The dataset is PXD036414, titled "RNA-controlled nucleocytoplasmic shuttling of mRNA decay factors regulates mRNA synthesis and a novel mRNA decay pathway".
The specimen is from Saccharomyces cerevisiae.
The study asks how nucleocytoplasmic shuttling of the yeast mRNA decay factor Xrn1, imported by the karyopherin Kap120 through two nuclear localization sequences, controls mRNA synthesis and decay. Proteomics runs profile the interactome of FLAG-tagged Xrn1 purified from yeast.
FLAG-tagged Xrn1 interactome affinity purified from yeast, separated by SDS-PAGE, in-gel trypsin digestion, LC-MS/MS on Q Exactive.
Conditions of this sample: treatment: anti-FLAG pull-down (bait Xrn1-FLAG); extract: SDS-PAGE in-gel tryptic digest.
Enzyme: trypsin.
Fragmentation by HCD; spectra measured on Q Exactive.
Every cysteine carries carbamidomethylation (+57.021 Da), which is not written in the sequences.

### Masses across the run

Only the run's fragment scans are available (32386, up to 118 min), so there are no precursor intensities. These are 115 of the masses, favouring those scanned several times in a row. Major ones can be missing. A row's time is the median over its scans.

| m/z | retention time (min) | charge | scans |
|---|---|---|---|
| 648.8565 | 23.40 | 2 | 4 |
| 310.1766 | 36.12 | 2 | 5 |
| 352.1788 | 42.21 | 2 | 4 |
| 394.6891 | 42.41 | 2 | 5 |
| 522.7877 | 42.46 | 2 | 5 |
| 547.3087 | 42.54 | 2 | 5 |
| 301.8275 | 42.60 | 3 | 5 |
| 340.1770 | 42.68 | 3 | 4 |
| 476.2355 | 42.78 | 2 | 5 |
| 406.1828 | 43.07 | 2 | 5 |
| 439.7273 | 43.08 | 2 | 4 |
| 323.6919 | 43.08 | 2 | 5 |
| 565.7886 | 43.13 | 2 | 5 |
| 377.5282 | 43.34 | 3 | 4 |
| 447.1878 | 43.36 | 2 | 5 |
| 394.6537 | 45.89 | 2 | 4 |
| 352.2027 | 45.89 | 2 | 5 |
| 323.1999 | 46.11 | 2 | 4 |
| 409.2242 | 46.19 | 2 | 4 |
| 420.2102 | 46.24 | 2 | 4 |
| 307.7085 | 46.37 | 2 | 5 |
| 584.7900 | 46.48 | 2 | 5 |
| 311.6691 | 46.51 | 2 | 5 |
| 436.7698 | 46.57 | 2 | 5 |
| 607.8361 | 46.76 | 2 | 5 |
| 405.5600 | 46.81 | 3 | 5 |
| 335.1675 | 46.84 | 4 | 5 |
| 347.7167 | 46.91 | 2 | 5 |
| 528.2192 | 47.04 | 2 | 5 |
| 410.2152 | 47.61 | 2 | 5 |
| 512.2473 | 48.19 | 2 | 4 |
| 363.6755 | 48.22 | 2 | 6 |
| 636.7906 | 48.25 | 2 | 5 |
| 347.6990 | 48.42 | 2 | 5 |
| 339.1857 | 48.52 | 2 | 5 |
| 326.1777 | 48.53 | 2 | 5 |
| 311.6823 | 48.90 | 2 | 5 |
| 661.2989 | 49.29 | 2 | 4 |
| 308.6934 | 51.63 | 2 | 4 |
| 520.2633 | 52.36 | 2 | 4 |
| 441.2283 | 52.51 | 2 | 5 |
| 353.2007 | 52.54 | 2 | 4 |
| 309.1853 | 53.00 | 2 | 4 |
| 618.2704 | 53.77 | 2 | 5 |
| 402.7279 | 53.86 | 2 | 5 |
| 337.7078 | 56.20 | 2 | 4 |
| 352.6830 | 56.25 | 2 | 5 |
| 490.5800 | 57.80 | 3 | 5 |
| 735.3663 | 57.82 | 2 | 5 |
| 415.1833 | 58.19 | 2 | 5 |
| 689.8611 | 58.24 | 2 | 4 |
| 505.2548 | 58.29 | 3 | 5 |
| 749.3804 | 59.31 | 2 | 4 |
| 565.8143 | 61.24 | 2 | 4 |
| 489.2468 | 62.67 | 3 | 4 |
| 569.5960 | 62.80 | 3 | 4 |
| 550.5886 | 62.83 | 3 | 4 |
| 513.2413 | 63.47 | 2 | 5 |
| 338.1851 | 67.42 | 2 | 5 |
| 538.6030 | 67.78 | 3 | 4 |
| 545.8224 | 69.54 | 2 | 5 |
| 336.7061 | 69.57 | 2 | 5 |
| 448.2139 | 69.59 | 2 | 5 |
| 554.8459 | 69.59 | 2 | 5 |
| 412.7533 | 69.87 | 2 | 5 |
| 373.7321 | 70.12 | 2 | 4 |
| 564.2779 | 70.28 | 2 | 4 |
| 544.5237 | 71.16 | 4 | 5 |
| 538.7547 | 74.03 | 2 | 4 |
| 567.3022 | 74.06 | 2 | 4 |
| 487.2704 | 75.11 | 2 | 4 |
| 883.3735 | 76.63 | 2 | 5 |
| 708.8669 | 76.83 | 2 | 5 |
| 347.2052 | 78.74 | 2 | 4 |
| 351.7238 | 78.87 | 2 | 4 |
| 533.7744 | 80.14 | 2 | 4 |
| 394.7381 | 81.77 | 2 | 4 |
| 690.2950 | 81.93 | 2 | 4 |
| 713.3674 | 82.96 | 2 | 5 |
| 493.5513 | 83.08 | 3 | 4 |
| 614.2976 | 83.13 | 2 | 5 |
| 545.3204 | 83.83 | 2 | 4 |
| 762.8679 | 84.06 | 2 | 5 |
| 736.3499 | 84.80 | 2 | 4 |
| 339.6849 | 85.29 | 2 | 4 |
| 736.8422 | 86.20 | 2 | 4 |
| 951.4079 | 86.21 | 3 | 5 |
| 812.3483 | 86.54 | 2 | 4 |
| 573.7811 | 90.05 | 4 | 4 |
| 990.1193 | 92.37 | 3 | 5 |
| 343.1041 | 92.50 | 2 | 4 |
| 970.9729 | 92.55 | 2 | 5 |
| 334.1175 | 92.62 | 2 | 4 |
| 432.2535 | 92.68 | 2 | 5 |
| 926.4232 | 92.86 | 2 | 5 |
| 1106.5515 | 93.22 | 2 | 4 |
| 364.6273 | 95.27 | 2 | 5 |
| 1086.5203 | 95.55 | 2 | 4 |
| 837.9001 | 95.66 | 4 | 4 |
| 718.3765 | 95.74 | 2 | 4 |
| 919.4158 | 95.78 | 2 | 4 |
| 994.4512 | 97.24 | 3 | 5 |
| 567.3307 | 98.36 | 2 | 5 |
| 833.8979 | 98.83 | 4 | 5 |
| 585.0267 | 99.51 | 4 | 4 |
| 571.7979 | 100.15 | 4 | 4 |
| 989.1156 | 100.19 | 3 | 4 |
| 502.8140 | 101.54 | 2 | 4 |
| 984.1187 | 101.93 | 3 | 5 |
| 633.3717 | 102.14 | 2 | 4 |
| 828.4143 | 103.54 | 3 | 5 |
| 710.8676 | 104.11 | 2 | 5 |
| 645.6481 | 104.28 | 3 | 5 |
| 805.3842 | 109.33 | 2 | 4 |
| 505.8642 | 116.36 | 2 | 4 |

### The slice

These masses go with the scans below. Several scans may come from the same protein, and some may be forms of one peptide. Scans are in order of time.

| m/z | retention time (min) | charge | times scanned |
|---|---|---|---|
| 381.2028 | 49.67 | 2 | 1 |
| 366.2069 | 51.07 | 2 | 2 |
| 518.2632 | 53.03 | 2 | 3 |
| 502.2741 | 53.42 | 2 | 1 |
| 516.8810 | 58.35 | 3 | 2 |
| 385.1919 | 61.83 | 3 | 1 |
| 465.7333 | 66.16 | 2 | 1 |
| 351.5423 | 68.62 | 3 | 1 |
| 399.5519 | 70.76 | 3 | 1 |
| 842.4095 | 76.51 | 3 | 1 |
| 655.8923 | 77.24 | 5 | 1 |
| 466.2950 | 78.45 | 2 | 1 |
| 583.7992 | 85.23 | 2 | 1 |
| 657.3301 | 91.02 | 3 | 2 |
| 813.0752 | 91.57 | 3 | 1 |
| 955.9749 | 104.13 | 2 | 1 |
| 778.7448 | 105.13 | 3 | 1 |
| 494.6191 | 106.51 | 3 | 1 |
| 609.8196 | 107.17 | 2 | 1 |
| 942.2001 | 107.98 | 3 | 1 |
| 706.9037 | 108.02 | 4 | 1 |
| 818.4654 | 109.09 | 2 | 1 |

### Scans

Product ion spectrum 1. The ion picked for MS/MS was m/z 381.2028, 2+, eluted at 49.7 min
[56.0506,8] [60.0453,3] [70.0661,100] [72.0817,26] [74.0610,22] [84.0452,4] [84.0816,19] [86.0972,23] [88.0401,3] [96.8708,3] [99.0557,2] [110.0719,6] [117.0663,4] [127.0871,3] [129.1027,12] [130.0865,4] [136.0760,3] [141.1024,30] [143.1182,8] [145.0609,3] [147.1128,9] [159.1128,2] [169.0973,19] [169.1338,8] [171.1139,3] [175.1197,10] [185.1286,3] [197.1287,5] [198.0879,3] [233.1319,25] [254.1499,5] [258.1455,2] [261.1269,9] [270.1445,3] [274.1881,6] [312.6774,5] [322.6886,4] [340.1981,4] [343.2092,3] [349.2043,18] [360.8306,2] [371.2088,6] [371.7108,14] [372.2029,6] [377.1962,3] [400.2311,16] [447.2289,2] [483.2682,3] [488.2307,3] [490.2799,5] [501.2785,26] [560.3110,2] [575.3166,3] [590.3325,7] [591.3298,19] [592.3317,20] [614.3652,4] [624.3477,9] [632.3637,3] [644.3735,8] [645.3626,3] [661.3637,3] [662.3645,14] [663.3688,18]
Fragment annotation:
- P immonium, 70.0661
- T immonium, 74.0610
- L/I immonium, 86.0972
- y1+, 175.1197
- b2-CH4SO+, 197.1287
- a2+, 233.1319
- b2+, 261.1269
- y3+, 343.2092
- prec-CH4SO++, 349.2043
- y4+, 400.2311
- y5-H2O+, 483.2682
- y5+, 501.2785
- y6+, 614.3652
Hits:
1. M[+15.9949]LTGPAR, probability 99%

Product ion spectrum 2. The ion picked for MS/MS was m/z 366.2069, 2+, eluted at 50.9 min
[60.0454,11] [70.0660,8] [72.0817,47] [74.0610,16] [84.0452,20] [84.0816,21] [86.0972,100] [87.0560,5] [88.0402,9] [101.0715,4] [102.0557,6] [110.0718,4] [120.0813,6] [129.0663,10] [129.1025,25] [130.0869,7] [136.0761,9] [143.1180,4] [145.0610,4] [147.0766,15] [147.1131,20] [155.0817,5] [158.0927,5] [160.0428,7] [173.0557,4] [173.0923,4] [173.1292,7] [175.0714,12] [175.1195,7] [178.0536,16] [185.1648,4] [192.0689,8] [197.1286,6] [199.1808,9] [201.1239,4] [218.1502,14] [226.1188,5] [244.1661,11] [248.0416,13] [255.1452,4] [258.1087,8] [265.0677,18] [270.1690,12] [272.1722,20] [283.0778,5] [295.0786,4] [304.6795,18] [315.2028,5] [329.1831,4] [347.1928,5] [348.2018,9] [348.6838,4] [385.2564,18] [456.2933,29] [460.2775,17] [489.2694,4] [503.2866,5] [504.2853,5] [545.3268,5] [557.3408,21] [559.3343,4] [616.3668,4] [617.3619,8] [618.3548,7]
Fragment annotation:
- a1+, 60.0454
- P immonium, 70.0660
- T immonium, 74.0610
- L/I immonium, 86.0972
- a2+, 147.0766
- y1-NH3+, 158.0927
- b2+, 175.0714
- y1+, 175.1195
- y2-NH3+, 255.1452
- b3-H2O+, 258.1087
- y5-H2O++, 270.1690
- y2+, 272.1722
- y3+, 385.2564
- y4+, 456.2933
- y5+, 557.3408
Hits:
1. SSTAIPR, probability 99%

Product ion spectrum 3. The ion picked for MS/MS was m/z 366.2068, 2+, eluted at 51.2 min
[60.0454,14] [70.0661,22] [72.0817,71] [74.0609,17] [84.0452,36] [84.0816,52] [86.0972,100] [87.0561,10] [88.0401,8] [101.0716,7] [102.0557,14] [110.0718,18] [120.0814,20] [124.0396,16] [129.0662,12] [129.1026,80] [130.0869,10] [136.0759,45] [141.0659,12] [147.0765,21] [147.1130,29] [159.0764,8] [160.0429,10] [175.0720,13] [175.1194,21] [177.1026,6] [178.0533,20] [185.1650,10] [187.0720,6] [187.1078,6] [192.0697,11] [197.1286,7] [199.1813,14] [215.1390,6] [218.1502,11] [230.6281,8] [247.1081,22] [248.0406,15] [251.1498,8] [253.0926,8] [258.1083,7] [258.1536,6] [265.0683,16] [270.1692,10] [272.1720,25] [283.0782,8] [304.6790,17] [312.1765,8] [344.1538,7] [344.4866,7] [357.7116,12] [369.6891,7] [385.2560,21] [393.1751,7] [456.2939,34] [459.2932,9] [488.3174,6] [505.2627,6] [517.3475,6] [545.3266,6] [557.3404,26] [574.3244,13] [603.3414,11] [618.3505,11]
Same precursor as scan 2 and at about the same time. The peaks in common include scan 2's b2+, y1+, y2+, y3+, y4+ and y5+.
Fragment annotation:
- a1+, 60.0454
- P immonium, 70.0661
- T immonium, 74.0609
- L/I immonium, 86.0972
- a2+, 147.0765
- b2+, 175.0720
- y1+, 175.1194
- b3-H2O+, 258.1083
- y5-H2O++, 270.1692
- y2+, 272.1720
- y3+, 385.2560
- y4+, 456.2939
- y5+, 557.3404
Hits:
1. SSTAIPR, probability 99%

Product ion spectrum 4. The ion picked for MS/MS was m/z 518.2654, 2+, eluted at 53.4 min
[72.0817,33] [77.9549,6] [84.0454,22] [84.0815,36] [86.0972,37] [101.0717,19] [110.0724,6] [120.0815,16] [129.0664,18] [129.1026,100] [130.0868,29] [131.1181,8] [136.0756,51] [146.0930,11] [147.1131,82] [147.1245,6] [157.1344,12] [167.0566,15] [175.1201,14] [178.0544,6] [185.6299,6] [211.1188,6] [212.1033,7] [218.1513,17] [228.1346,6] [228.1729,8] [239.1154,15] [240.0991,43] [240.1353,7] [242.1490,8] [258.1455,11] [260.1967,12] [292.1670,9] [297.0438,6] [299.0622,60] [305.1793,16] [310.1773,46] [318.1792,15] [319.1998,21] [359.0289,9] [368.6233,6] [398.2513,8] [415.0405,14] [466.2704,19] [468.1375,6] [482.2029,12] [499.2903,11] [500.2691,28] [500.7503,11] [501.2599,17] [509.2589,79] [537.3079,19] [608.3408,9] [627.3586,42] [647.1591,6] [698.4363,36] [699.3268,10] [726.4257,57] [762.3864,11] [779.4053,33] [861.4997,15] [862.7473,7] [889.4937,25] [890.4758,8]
Fragment annotation:
- Q-NH3 immonium, 84.0454
- K-NH3 immonium, 84.0815
- a1+, 101.0717
- F immonium, 120.0815
- y1-H2O+, 129.1026
- y1-NH3+, 130.0868
- y1+, 147.1131
- y2+, 218.1513
- b2-H2O+, 239.1154
- b2-NH3+, 240.0991
- y3+, 319.1998
- y4+, 466.2704
- b5-NH3+, 482.2029
- prec-H2O++, 509.2589
- y5+, 537.3079
- y6+, 608.3408
- b7-H2O+, 699.3268
- y8-NH3+, 762.3864
- y8+, 779.4053
Hits:
1. QQGNAAFTAK, probability 99%

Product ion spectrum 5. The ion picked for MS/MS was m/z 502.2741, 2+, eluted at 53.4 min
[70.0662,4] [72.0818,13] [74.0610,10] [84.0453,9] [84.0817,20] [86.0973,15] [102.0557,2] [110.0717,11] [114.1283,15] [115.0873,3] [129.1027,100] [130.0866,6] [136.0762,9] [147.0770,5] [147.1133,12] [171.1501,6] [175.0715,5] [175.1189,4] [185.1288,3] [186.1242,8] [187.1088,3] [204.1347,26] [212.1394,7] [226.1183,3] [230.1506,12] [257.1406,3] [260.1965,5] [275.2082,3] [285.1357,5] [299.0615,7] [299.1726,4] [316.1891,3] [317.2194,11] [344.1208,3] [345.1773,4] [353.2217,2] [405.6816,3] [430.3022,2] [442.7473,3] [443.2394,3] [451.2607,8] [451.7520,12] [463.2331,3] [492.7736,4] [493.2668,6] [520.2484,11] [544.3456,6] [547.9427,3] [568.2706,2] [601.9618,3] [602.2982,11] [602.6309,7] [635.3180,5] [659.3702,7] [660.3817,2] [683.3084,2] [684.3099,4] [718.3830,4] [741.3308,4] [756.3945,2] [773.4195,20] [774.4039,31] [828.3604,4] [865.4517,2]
Fragment annotation: -
Hits: unassigned
A peptide near this m/z would explain some peaks: TKDNNLLGK, charge 2, m/z 501.78; its peaks: y1+ 147.1133, y2+ 204.1347, b2+ 230.1506, y3+ 317.2194, b3+ 345.1773, y4+ 430.3022, y5+ 544.3456, y7+ 773.4195

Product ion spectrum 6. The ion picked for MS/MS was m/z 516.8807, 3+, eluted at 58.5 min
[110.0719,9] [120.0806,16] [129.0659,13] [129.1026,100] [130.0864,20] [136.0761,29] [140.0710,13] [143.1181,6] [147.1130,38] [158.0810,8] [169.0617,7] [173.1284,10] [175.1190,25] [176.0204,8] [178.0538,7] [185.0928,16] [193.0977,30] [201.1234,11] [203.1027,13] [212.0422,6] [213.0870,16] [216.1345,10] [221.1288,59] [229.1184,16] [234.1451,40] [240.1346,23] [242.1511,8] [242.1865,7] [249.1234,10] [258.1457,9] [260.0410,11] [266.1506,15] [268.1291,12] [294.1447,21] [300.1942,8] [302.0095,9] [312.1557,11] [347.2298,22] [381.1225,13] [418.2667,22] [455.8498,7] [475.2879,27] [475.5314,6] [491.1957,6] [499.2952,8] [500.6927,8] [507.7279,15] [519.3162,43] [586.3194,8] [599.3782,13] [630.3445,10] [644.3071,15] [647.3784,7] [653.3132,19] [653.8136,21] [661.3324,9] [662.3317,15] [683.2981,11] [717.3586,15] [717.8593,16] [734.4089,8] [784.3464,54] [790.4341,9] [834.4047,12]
Fragment annotation: -
Hits: not identified

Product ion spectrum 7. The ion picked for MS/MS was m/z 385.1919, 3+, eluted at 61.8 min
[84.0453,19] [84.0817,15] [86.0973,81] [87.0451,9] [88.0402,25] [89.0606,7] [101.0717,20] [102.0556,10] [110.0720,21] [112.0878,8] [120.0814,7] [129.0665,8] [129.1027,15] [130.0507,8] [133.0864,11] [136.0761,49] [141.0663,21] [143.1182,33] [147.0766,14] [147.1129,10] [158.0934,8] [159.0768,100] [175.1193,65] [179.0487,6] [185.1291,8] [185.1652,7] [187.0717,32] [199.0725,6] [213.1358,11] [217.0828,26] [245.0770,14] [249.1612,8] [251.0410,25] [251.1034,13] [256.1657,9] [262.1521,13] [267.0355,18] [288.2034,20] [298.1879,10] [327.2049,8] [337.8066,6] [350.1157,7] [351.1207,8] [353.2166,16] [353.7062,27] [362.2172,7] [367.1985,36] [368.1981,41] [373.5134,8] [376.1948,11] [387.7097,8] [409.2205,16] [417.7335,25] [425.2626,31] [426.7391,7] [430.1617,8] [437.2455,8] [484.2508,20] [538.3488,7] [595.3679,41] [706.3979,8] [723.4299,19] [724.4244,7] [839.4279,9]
Fragment annotation:
- E-H2O immonium, 84.0453
- L/I immonium, 86.0973
- a1+, 88.0402
- Q immonium, 101.0717
- E immonium, 102.0556
- H immonium, 110.0720
- R-NH3 immonium, 112.0878
- y1-NH3+, 158.0934
- a2+, 159.0768
- y1+, 175.1193
- b2+, 187.0717
- y3++, 213.1358
- int(DE-CO), 217.0828
- int(DE), 245.0770
- y2+, 288.2034
- y5++, 298.1879
- y6-NH3++, 353.7062
- y6++, 362.2172
- y7-H2O++, 417.7335
- y3+, 425.2626
- y7++, 426.7391
- y8++, 484.2508
- y4+, 538.3488
- y5+, 595.3679
- y6-NH3+, 706.3979
- y6+, 723.4299
Hits:
1. DADEQGIHIR, probability 99%

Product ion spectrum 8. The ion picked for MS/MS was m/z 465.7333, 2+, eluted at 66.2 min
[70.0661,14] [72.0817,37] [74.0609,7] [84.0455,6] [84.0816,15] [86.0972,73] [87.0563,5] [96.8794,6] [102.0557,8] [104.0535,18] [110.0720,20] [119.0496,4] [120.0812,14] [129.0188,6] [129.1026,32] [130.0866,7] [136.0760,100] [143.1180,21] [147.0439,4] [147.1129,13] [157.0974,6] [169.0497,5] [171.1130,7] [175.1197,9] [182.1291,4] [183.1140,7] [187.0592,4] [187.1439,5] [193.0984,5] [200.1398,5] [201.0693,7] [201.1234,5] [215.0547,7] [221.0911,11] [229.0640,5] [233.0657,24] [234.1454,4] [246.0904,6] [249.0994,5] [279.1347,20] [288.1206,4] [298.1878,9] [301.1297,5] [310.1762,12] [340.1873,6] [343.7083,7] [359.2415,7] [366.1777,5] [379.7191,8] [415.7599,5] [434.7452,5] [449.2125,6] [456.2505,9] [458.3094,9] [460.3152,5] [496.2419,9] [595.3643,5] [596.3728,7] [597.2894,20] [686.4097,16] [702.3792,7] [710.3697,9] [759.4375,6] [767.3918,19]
Fragment annotation:
- T immonium, 74.0609
- E-H2O immonium, 84.0455
- K-NH3 immonium, 84.0816
- L/I immonium, 86.0972
- E immonium, 102.0557
- y1-H2O+, 129.1026
- y1-NH3+, 130.0866
- Y immonium, 136.0760
- y1+, 147.1129
- a2+, 193.0984
- b2+, 221.0911
- int(TGE), 288.1206
- y2+, 310.1762
- y4+, 496.2419
- y5+, 597.2894
- y6+, 710.3697
- y7+, 767.3918
Hits:
1. YGITGEYK, probability 99%

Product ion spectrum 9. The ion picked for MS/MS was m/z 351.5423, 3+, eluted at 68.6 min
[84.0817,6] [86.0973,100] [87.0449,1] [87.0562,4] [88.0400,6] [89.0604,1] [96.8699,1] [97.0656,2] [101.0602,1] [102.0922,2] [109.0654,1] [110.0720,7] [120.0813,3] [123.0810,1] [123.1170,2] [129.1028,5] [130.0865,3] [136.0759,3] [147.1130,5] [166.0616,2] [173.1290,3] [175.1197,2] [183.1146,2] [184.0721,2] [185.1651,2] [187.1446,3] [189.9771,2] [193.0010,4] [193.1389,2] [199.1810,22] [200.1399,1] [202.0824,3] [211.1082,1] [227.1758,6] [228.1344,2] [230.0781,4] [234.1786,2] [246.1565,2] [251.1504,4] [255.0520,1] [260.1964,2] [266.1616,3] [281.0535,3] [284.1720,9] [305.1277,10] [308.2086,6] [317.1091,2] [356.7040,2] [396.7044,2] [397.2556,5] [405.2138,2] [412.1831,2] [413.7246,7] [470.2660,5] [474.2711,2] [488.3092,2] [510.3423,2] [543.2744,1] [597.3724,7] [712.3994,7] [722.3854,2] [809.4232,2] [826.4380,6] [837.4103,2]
Fragment annotation:
- K-NH3 immonium, 84.0817
- L/I immonium, 86.0973
- N immonium, 87.0562
- D immonium, 88.0400
- H immonium, 110.0720
- y1-H2O+, 129.1028
- y1-NH3+, 130.0865
- y1+, 147.1130
- a2+, 199.1810
- int(IN-CO), 200.1399
- int(ND-CO), 202.0824
- b2+, 227.1758
- int(IN), 228.1344
- int(ND), 230.0781
- int(IH), 251.1504
- y2-H2O+, 266.1616
- y2+, 284.1720
- int(NDS), 317.1091
- y6++, 356.7040
- y3+, 397.2556
- y7-NH3++, 405.2138
- y7++, 413.7246
- y8++, 470.2660
- y4+, 510.3423
- b5+, 543.2744
- y5+, 597.3724
- y6+, 712.3994
- y7-NH3+, 809.4232
- y7+, 826.4380
Hits:
1. LINDSLIHK, probability 99%

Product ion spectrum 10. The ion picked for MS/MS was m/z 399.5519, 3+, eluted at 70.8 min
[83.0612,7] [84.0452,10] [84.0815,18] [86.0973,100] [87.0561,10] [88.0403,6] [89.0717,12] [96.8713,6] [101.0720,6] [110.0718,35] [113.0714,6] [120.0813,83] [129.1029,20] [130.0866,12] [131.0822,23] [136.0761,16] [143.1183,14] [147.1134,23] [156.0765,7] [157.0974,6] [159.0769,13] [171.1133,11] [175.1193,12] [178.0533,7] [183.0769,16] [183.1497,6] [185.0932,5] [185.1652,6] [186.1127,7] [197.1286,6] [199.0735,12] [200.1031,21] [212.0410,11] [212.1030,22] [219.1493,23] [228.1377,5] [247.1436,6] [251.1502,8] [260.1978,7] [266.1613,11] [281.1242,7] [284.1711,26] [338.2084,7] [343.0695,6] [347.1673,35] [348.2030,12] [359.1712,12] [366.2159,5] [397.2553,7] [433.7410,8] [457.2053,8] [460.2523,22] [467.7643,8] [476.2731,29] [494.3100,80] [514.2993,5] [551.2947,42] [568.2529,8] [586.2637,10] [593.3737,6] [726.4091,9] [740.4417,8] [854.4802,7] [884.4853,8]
Fragment annotation:
- K-NH3 immonium, 84.0815
- L/I immonium, 86.0973
- N immonium, 87.0561
- H immonium, 110.0718
- F immonium, 120.0813
- y1-H2O+, 129.1029
- y1-NH3+, 130.0866
- a2+, 131.0822
- y1+, 147.1134
- int(SP-CO), 157.0974
- b2+, 159.0769
- int(SP), 185.0932
- int(VP), 197.1286
- int(PN), 212.1030
- int(FV-CO), 219.1493
- int(FV), 247.1436
- int(LH), 251.1502
- y2-H2O+, 266.1613
- y2+, 284.1711
- int(PLH), 348.2030
- int(PNF), 359.1712
- y3+, 397.2553
- b5+, 457.2053
- y8-NH3++, 467.7643
- y8++, 476.2731
- y4+, 494.3100
- b6-H2O+, 586.2637
- y5+, 593.3737
- y6+, 740.4417
- y7+, 854.4802
Hits:
1. ASSPNFVPLHK, probability 99%

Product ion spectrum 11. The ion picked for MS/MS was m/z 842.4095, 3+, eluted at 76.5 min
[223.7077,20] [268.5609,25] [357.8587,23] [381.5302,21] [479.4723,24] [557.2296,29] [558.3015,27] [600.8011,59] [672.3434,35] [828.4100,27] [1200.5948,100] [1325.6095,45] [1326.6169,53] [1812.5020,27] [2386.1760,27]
Fragment annotation:
- b9++, 557.2296
- y5+, 558.3015
- y12++, 600.8011
- y6+, 672.3434
- y12+, 1200.5948
- b11+, 1325.6095
- b11+ M+1, 1326.6169
Hits:
1. TQEQM[+15.9949]NHLDVLPSSTGVNPNATR, probability 60%

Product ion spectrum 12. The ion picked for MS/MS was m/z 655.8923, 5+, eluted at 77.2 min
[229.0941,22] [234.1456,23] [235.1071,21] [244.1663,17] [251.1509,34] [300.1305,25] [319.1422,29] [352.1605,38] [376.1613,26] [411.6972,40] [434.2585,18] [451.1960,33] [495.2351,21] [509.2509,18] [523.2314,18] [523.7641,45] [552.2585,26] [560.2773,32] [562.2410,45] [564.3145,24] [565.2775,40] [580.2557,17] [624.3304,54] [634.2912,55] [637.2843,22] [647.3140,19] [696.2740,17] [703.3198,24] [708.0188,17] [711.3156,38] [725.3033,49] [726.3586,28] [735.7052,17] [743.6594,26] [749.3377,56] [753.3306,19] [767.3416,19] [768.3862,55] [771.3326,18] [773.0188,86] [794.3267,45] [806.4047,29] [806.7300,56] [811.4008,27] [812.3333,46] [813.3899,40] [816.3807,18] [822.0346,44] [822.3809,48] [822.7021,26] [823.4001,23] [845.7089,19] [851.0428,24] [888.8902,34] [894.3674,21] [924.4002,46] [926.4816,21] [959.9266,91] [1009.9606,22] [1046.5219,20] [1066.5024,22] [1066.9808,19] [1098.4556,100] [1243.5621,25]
Fragment annotation:
- y2+, 234.1456
- b2+, 251.1509
- int(ANN), 300.1305
- y4+, 434.2585
- b6+, 565.2775
- y20+++, 711.3156
- b7+, 725.3033
- y6+, 726.3586
- y21+++, 749.3377
- y22+++, 773.0188
- b8-H2O+, 794.3267
- b8+, 812.3333
- y7+, 813.3899
- y23+++, 822.0346
- y24+++, 851.0428
- y16++, 888.8902
- y17++, 924.4002
- y8+, 926.4816
- y18++, 959.9266
- y11+, 1243.5621
Hits:
1. LHGAEGCSFANNVAAHDSGHDSDLSYESLSK, probability 99%

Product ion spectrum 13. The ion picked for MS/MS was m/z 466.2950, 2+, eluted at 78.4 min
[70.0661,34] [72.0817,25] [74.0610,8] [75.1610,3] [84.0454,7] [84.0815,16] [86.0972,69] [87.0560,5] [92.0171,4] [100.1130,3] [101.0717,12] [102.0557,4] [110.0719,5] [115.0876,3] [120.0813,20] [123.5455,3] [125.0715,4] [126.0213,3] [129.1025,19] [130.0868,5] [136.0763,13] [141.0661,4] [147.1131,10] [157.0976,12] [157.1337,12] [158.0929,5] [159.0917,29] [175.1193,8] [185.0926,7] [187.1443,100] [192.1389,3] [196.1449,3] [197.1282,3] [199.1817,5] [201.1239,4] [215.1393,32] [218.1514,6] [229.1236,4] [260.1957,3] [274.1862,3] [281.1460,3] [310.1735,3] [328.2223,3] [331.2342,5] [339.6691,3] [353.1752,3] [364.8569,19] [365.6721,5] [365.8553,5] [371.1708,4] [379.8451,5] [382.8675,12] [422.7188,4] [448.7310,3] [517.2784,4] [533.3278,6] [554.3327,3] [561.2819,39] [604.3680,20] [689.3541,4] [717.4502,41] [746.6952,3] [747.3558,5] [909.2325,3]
Fragment annotation:
- a1+, 74.0610
- K-NH3 immonium, 84.0815
- L/I immonium, 86.0972
- y1-H2O+, 129.1025
- y1-NH3+, 130.0868
- y1+, 147.1131
- a2+, 187.1443
- b2-H2O+, 197.1282
- y2-NH3+, 201.1239
- b2+, 215.1393
- y2+, 218.1514
- b3+, 328.2223
- y3+, 331.2342
- y5+, 533.3278
- y6+, 604.3680
- y7+, 717.4502
Hits:
1. TLLATTLAK, probability 99%

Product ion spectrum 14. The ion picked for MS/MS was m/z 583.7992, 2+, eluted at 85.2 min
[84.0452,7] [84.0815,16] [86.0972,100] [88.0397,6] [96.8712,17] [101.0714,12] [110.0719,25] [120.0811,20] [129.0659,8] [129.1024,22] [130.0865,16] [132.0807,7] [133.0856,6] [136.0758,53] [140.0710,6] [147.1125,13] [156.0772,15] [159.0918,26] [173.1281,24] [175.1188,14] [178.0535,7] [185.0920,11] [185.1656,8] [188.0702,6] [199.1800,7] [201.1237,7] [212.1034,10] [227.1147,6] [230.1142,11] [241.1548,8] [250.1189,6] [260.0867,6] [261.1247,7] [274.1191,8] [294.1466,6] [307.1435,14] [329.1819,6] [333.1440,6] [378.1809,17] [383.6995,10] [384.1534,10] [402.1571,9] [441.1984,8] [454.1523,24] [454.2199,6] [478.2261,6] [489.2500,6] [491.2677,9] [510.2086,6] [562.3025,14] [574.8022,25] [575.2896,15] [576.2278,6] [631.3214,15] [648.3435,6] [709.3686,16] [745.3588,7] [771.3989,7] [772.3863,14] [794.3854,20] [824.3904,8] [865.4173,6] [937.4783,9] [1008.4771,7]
Fragment annotation:
- Q-NH3 immonium, 84.0452
- K-NH3 immonium, 84.0815
- L/I immonium, 86.0972
- D immonium, 88.0397
- a1+, 101.0714
- F immonium, 120.0811
- y1-H2O+, 129.1024
- y1-NH3+, 130.0865
- y1+, 147.1125
- b2-H2O+, 212.1034
- b2+, 230.1142
- y2+, 307.1435
- y3+, 378.1809
- b4-NH3+, 441.1984
- y4+, 491.2677
- y5+, 562.3025
- prec-NH3++, 575.2896
- y6+, 709.3686
- b7-H2O+, 771.3989
- b7-NH3+, 772.3863
- y7+, 824.3904
- y8+, 937.4783
Hits:
1. QTLDFAIACK, probability 99%

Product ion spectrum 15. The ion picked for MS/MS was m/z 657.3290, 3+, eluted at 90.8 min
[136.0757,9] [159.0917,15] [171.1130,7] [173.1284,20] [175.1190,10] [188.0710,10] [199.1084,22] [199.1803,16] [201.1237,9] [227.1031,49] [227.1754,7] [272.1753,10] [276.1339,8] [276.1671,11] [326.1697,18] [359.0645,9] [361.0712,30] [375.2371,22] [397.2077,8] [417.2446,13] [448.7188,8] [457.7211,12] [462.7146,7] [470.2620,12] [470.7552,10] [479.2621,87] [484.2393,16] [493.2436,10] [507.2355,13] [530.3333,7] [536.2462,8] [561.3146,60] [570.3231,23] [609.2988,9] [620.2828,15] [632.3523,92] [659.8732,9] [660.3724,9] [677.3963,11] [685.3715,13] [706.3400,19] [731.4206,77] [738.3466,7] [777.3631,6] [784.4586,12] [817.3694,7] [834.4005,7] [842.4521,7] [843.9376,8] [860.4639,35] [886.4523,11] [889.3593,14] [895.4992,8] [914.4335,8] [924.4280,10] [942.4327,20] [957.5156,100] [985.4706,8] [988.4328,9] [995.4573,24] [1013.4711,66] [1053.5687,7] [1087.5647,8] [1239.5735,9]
Fragment annotation:
- W immonium, 159.0917
- int(VA), 171.1130
- int(VT-CO), 173.1284
- y1+, 175.1190
- int(PE-CO), 199.1084
- int(VT), 201.1237
- int(PE), 227.1031
- int(GFA), 276.1339
- y2+, 276.1671
- int(PEV), 326.1697
- y3+, 375.2371
- int(APEV), 397.2077
- b8-H2O++, 462.7146
- y8++, 479.2621
- b9++, 507.2355
- y4+, 561.3146
- b5+, 609.2988
- b11++, 620.2828
- y5+, 632.3523
- y6+, 731.4206
- b6+, 738.3466
- y7-H2O+, 842.4521
- y7+, 860.4639
- a8+, 914.4335
- b8-H2O+, 924.4280
- b8+, 942.4327
- y8+, 957.5156
- a9+, 985.4706
- b9-H2O+, 995.4573
- b9+, 1013.4711
- b11+, 1239.5735
Hits:
1. EKDHVEGFAPEVAWVTR, probability 99%

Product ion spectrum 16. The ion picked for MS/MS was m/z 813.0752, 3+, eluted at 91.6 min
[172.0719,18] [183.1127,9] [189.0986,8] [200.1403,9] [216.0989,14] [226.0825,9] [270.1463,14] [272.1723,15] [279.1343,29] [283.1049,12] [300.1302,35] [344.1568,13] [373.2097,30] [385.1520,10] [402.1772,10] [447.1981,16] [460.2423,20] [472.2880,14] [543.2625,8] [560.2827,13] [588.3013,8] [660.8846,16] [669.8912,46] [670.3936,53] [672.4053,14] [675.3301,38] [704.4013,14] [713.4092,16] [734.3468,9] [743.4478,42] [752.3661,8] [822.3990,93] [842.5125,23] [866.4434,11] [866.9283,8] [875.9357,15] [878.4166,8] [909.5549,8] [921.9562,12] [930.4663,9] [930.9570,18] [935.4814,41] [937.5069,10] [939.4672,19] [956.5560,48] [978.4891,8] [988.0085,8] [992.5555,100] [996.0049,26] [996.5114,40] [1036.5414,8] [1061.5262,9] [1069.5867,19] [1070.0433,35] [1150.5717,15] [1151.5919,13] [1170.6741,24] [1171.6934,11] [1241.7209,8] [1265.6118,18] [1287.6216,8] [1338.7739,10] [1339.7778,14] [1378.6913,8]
Fragment annotation:
- b2+, 172.0719
- b3-NH3+, 283.1049
- b3+, 300.1302
- y3+, 373.2097
- b4+, 447.1981
- y4+, 460.2423
- b5-NH3+, 543.2625
- b5+, 560.2827
- y5+, 588.3013
- y6+, 675.3301
- y7+, 822.3990
- y15-NH3++, 866.9283
- y16-H2O++, 930.4663
- y16-NH3++, 930.9570
- y8+, 935.4814
- y16++, 939.4672
- y17++, 996.0049
- y17++ M+1, 996.5114
- y9+, 1036.5414
- y10+, 1150.5717
- y11+, 1265.6118
- b11+, 1287.6216
- y12+, 1378.6913
Hits:
1. GNQFLQENKLDNTLFSQSPEK, probability 99%

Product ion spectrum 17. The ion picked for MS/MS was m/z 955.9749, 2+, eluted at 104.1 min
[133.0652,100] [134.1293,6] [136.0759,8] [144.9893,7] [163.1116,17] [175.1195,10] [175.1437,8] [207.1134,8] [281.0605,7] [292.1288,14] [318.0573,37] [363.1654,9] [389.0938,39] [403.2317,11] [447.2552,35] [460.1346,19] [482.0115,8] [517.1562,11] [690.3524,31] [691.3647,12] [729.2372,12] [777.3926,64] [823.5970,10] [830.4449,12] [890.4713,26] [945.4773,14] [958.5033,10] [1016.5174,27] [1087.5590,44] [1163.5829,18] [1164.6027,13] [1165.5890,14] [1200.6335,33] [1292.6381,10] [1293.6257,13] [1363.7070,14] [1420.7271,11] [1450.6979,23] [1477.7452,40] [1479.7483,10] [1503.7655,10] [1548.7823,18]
Fragment annotation:
- Y immonium, 136.0759
- y1+, 175.1195
- a2+, 207.1134
- b3+, 292.1288
- b4+, 363.1654
- y3+, 403.2317
- y6+, 830.4449
- y7+, 945.4773
- y8+, 1016.5174
- y9+, 1087.5590
- y10+, 1200.6335
- y11+, 1363.7070
- y12+, 1420.7271
- y13+, 1477.7452
- y14+, 1548.7823
Hits:
1. SFGAAGGYIAADQWIIDR, probability 99%

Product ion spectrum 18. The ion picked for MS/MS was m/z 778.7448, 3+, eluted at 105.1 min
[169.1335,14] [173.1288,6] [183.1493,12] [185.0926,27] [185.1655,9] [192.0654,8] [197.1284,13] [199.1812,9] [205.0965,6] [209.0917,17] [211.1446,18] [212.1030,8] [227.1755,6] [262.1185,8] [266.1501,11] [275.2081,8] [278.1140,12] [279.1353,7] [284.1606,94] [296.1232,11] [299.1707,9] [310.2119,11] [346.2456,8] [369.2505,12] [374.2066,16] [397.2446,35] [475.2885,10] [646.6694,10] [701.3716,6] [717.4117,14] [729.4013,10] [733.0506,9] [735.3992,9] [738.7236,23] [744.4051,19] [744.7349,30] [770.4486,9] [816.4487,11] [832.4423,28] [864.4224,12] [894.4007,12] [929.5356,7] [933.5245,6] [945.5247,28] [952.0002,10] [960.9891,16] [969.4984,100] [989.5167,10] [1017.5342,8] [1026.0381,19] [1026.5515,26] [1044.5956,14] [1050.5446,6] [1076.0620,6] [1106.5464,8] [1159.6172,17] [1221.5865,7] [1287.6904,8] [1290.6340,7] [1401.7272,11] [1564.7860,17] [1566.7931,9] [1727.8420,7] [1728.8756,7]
Fragment annotation:
- int(PV-CO), 169.1335
- int(LP-CO), 183.1493
- b2+, 185.0926
- int(PV), 197.1284
- int(LP), 211.1446
- b3-H2O+, 266.1501
- y2+, 275.2081
- int(YN), 278.1140
- b3+, 284.1606
- int(PVL), 310.2119
- y3+, 346.2456
- a4+, 369.2505
- int(PLY), 374.2066
- b4+, 397.2446
- y4+, 475.2885
- y12++, 701.3716
- y6+, 717.4117
- b7+, 770.4486
- y7+, 832.4423
- y14++, 864.4224
- y8+, 945.5247
- y16-NH3++, 960.9891
- y16++, 969.4984
- y17-NH3++, 1017.5342
- y17++, 1026.0381
- y9+, 1044.5956
- y10+, 1159.6172
- y11+, 1287.6904
- b11+, 1290.6340
- y12+, 1401.7272
- y13+, 1564.7860
- y14+, 1727.8420
Hits:
1. SPVLPLYYNQDVLDELEAKK, probability 99%

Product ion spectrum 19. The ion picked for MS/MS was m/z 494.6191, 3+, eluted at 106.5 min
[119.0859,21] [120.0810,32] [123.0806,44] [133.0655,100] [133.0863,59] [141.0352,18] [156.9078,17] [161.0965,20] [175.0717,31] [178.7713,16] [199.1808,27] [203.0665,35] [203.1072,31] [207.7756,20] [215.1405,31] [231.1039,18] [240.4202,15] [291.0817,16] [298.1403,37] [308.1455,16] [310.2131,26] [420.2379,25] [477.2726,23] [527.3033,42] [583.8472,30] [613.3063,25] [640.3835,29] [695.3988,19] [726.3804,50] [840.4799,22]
Fragment annotation:
- a2+, 175.0717
- b2+, 203.0665
- b3-H2O+, 298.1403
- y7++, 420.2379
- y9++, 527.3033
- y10++, 583.8472
- y5+, 613.3063
- y11++, 640.3835
- y6+, 726.3804
Hits:
1. DSLLTLLLSHNQK, probability 99%

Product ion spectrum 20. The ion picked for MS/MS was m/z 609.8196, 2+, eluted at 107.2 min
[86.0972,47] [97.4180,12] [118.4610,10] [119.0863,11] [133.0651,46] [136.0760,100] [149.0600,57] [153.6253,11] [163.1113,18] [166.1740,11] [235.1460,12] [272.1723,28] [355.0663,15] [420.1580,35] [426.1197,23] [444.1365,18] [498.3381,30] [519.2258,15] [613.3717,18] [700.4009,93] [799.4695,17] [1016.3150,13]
Fragment annotation:
- L/I immonium, 86.0972
- y2+, 272.1723
- b4+, 519.2258
- y5+, 613.3717
- y6+, 700.4009
Hits:
1. SFFHSLDLPR, probability 90%

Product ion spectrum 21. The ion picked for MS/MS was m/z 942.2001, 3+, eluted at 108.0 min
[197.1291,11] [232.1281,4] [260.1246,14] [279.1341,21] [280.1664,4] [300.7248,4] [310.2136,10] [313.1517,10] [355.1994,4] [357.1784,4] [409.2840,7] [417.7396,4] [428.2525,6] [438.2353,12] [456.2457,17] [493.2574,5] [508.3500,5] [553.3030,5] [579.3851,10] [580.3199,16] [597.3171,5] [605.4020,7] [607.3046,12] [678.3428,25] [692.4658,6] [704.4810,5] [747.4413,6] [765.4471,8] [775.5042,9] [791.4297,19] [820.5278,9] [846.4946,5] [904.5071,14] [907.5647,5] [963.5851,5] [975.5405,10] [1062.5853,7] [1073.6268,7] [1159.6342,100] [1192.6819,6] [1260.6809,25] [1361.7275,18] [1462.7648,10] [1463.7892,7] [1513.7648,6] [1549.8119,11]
Fragment annotation:
- int(PV), 197.1291
- a3+, 232.1281
- b3+, 260.1246
- int(VPI), 310.2136
- b4+, 357.1784
- int(VPIV), 409.2840
- a5+, 428.2525
- b5-H2O+, 438.2353
- b5+, 456.2457
- y5+, 493.2574
- int(PIVVV), 508.3500
- b6+, 553.3030
- int(PIVVVA), 579.3851
- y12++, 580.3199
- int(PVPIVV), 605.4020
- y6+, 607.3046
- y7+, 678.3428
- b8-H2O+, 747.4413
- b8+, 765.4471
- y8+, 791.4297
- b9-H2O+, 846.4946
- y9+, 904.5071
- b10+, 963.5851
- y10+, 975.5405
- y11+, 1062.5853
- y12+, 1159.6342
- y13+, 1260.6809
- y14+, 1361.7275
- y15+, 1462.7648
- y16+, 1549.8119
Hits:
1. SATPVPIVVVALQSTTTPSALIANATSSK, probability 99%

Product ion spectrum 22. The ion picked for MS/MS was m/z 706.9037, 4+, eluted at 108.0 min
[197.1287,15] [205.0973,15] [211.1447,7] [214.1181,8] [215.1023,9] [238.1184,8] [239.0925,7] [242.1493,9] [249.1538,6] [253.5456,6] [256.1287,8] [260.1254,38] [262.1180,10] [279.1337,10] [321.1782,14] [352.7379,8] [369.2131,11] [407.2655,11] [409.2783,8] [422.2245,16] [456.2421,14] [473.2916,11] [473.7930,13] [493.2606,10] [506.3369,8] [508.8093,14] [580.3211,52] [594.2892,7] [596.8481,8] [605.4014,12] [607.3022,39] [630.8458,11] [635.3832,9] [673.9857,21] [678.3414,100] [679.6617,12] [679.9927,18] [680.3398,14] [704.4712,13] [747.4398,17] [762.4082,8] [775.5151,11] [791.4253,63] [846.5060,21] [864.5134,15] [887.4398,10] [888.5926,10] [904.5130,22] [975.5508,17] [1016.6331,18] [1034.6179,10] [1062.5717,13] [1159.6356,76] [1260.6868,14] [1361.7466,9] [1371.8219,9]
Same neutral mass as scan 21, at another charge and at about the same time. The peaks in common include scan 21's y8+, y9+, y10+, y11+, y12+, y12++, y13+ and y14+.
Fragment annotation:
- int(PV), 197.1287
- int(PI), 211.1447
- int(PSA-H2O), 238.1184
- int(LQ), 242.1493
- int(PSA), 256.1287
- b3+, 260.1254
- y3+, 321.1782
- int(ATPV), 369.2131
- int(PVPI), 407.2655
- int(VPIV), 409.2783
- y4+, 422.2245
- b5+, 456.2421
- y5+, 493.2606
- int(PVPIV), 506.3369
- y12++, 580.3211
- int(PVPIVV), 605.4014
- y6+, 607.3022
- y13++, 630.8458
- y7+, 678.3414
- b8-H2O+, 747.4398
- y8+, 791.4253
- b9-H2O+, 846.5060
- b9+, 864.5134
- y9+, 904.5130
- y10+, 975.5508
- b11-H2O+, 1016.6331
- b11+, 1034.6179
- y11+, 1062.5717
- y12+, 1159.6356
- y13+, 1260.6868
- y14+, 1361.7466
Hits:
1. SATPVPIVVVALQSTTTPSALIANATSSK, probability 90%

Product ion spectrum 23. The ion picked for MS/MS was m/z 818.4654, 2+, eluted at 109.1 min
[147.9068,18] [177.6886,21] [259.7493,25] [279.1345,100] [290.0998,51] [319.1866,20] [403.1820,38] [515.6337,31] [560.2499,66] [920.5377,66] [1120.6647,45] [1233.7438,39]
Fragment annotation:
- b3+, 290.0998
- b4+, 403.1820
- y8+, 920.5377
- y10+, 1120.6647
- y11+, 1233.7438
Hits:
1. SSDILTVFLIDTIAK, probability 90%

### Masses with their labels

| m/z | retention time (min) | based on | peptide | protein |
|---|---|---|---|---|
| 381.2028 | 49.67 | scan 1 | M[+15.9949]LTGPAR | SNQ2 |
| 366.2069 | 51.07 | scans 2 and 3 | SSTAIPR | CIC1 |
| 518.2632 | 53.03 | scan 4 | QQGNAAFTAK | STI1 |
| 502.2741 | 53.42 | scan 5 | not assigned | - |
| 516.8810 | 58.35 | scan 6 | not assigned | - |
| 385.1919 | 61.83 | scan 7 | DADEQGIHIR | SNQ2 |
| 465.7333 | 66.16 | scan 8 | YGITGEYK | EPS1 |
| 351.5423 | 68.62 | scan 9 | LINDSLIHK | LOS1 |
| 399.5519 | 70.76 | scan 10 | ASSPNFVPLHK | LOS1 |
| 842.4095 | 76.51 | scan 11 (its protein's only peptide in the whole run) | TQEQM[+15.9949]NHLDVLPSSTGVNPNATR (uncertain) | CHS3, if the peptide is right (rests on one peptide) |
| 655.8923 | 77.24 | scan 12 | LHGAEGCSFANNVAAHDSGHDSDLSYESLSK | MNN5 |
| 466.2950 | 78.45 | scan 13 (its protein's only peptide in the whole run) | TLLATTLAK | MCX1 (rests on one peptide) |
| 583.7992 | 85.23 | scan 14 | QTLDFAIACK | SNQ2 |
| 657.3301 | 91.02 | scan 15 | EKDHVEGFAPEVAWVTR | YHR020W |
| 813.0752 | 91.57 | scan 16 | GNQFLQENKLDNTLFSQSPEK | MES1 |
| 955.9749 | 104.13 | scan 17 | SFGAAGGYIAADQWIIDR | LCB2 |
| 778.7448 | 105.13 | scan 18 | SPVLPLYYNQDVLDELEAKK | CIC1 |
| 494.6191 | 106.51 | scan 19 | DSLLTLLLSHNQK | MTR10 |
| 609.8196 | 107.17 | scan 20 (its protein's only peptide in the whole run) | SFFHSLDLPR | YMR265C (rests on one peptide) |
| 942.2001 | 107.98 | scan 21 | SATPVPIVVVALQSTTTPSALIANATSSK | YHR020W |
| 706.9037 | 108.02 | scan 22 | SATPVPIVVVALQSTTTPSALIANATSSK | YHR020W |
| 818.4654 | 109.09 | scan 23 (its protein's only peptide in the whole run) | SSDILTVFLIDTIAK | DAP2 (rests on one peptide) |

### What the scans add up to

- Scans 1, 7 and 14: 3 peptides of Protein SNQ2 (SNQ2, P32568). These scans cover residues 51-57, 117-126 and 256-265 of its 1501 residues.
- Scans 2, 3 and 18: 2 peptides of Proteasome-interacting protein CIC1 (CIC1, P38779). These scans cover residues 28-34 and 286-305 of its 376 residues.
- Scans 9 and 10: 2 peptides of Exportin-T (LOS1, P33418). These scans cover residues 404-414 and 755-763 of its 1100 residues.
- Scans 15, 21 and 22: 2 peptides of Putative proline--tRNA ligase YHR020W (YHR020W, P38708). These scans cover residues 36-64 and 261-277 of its 688 residues.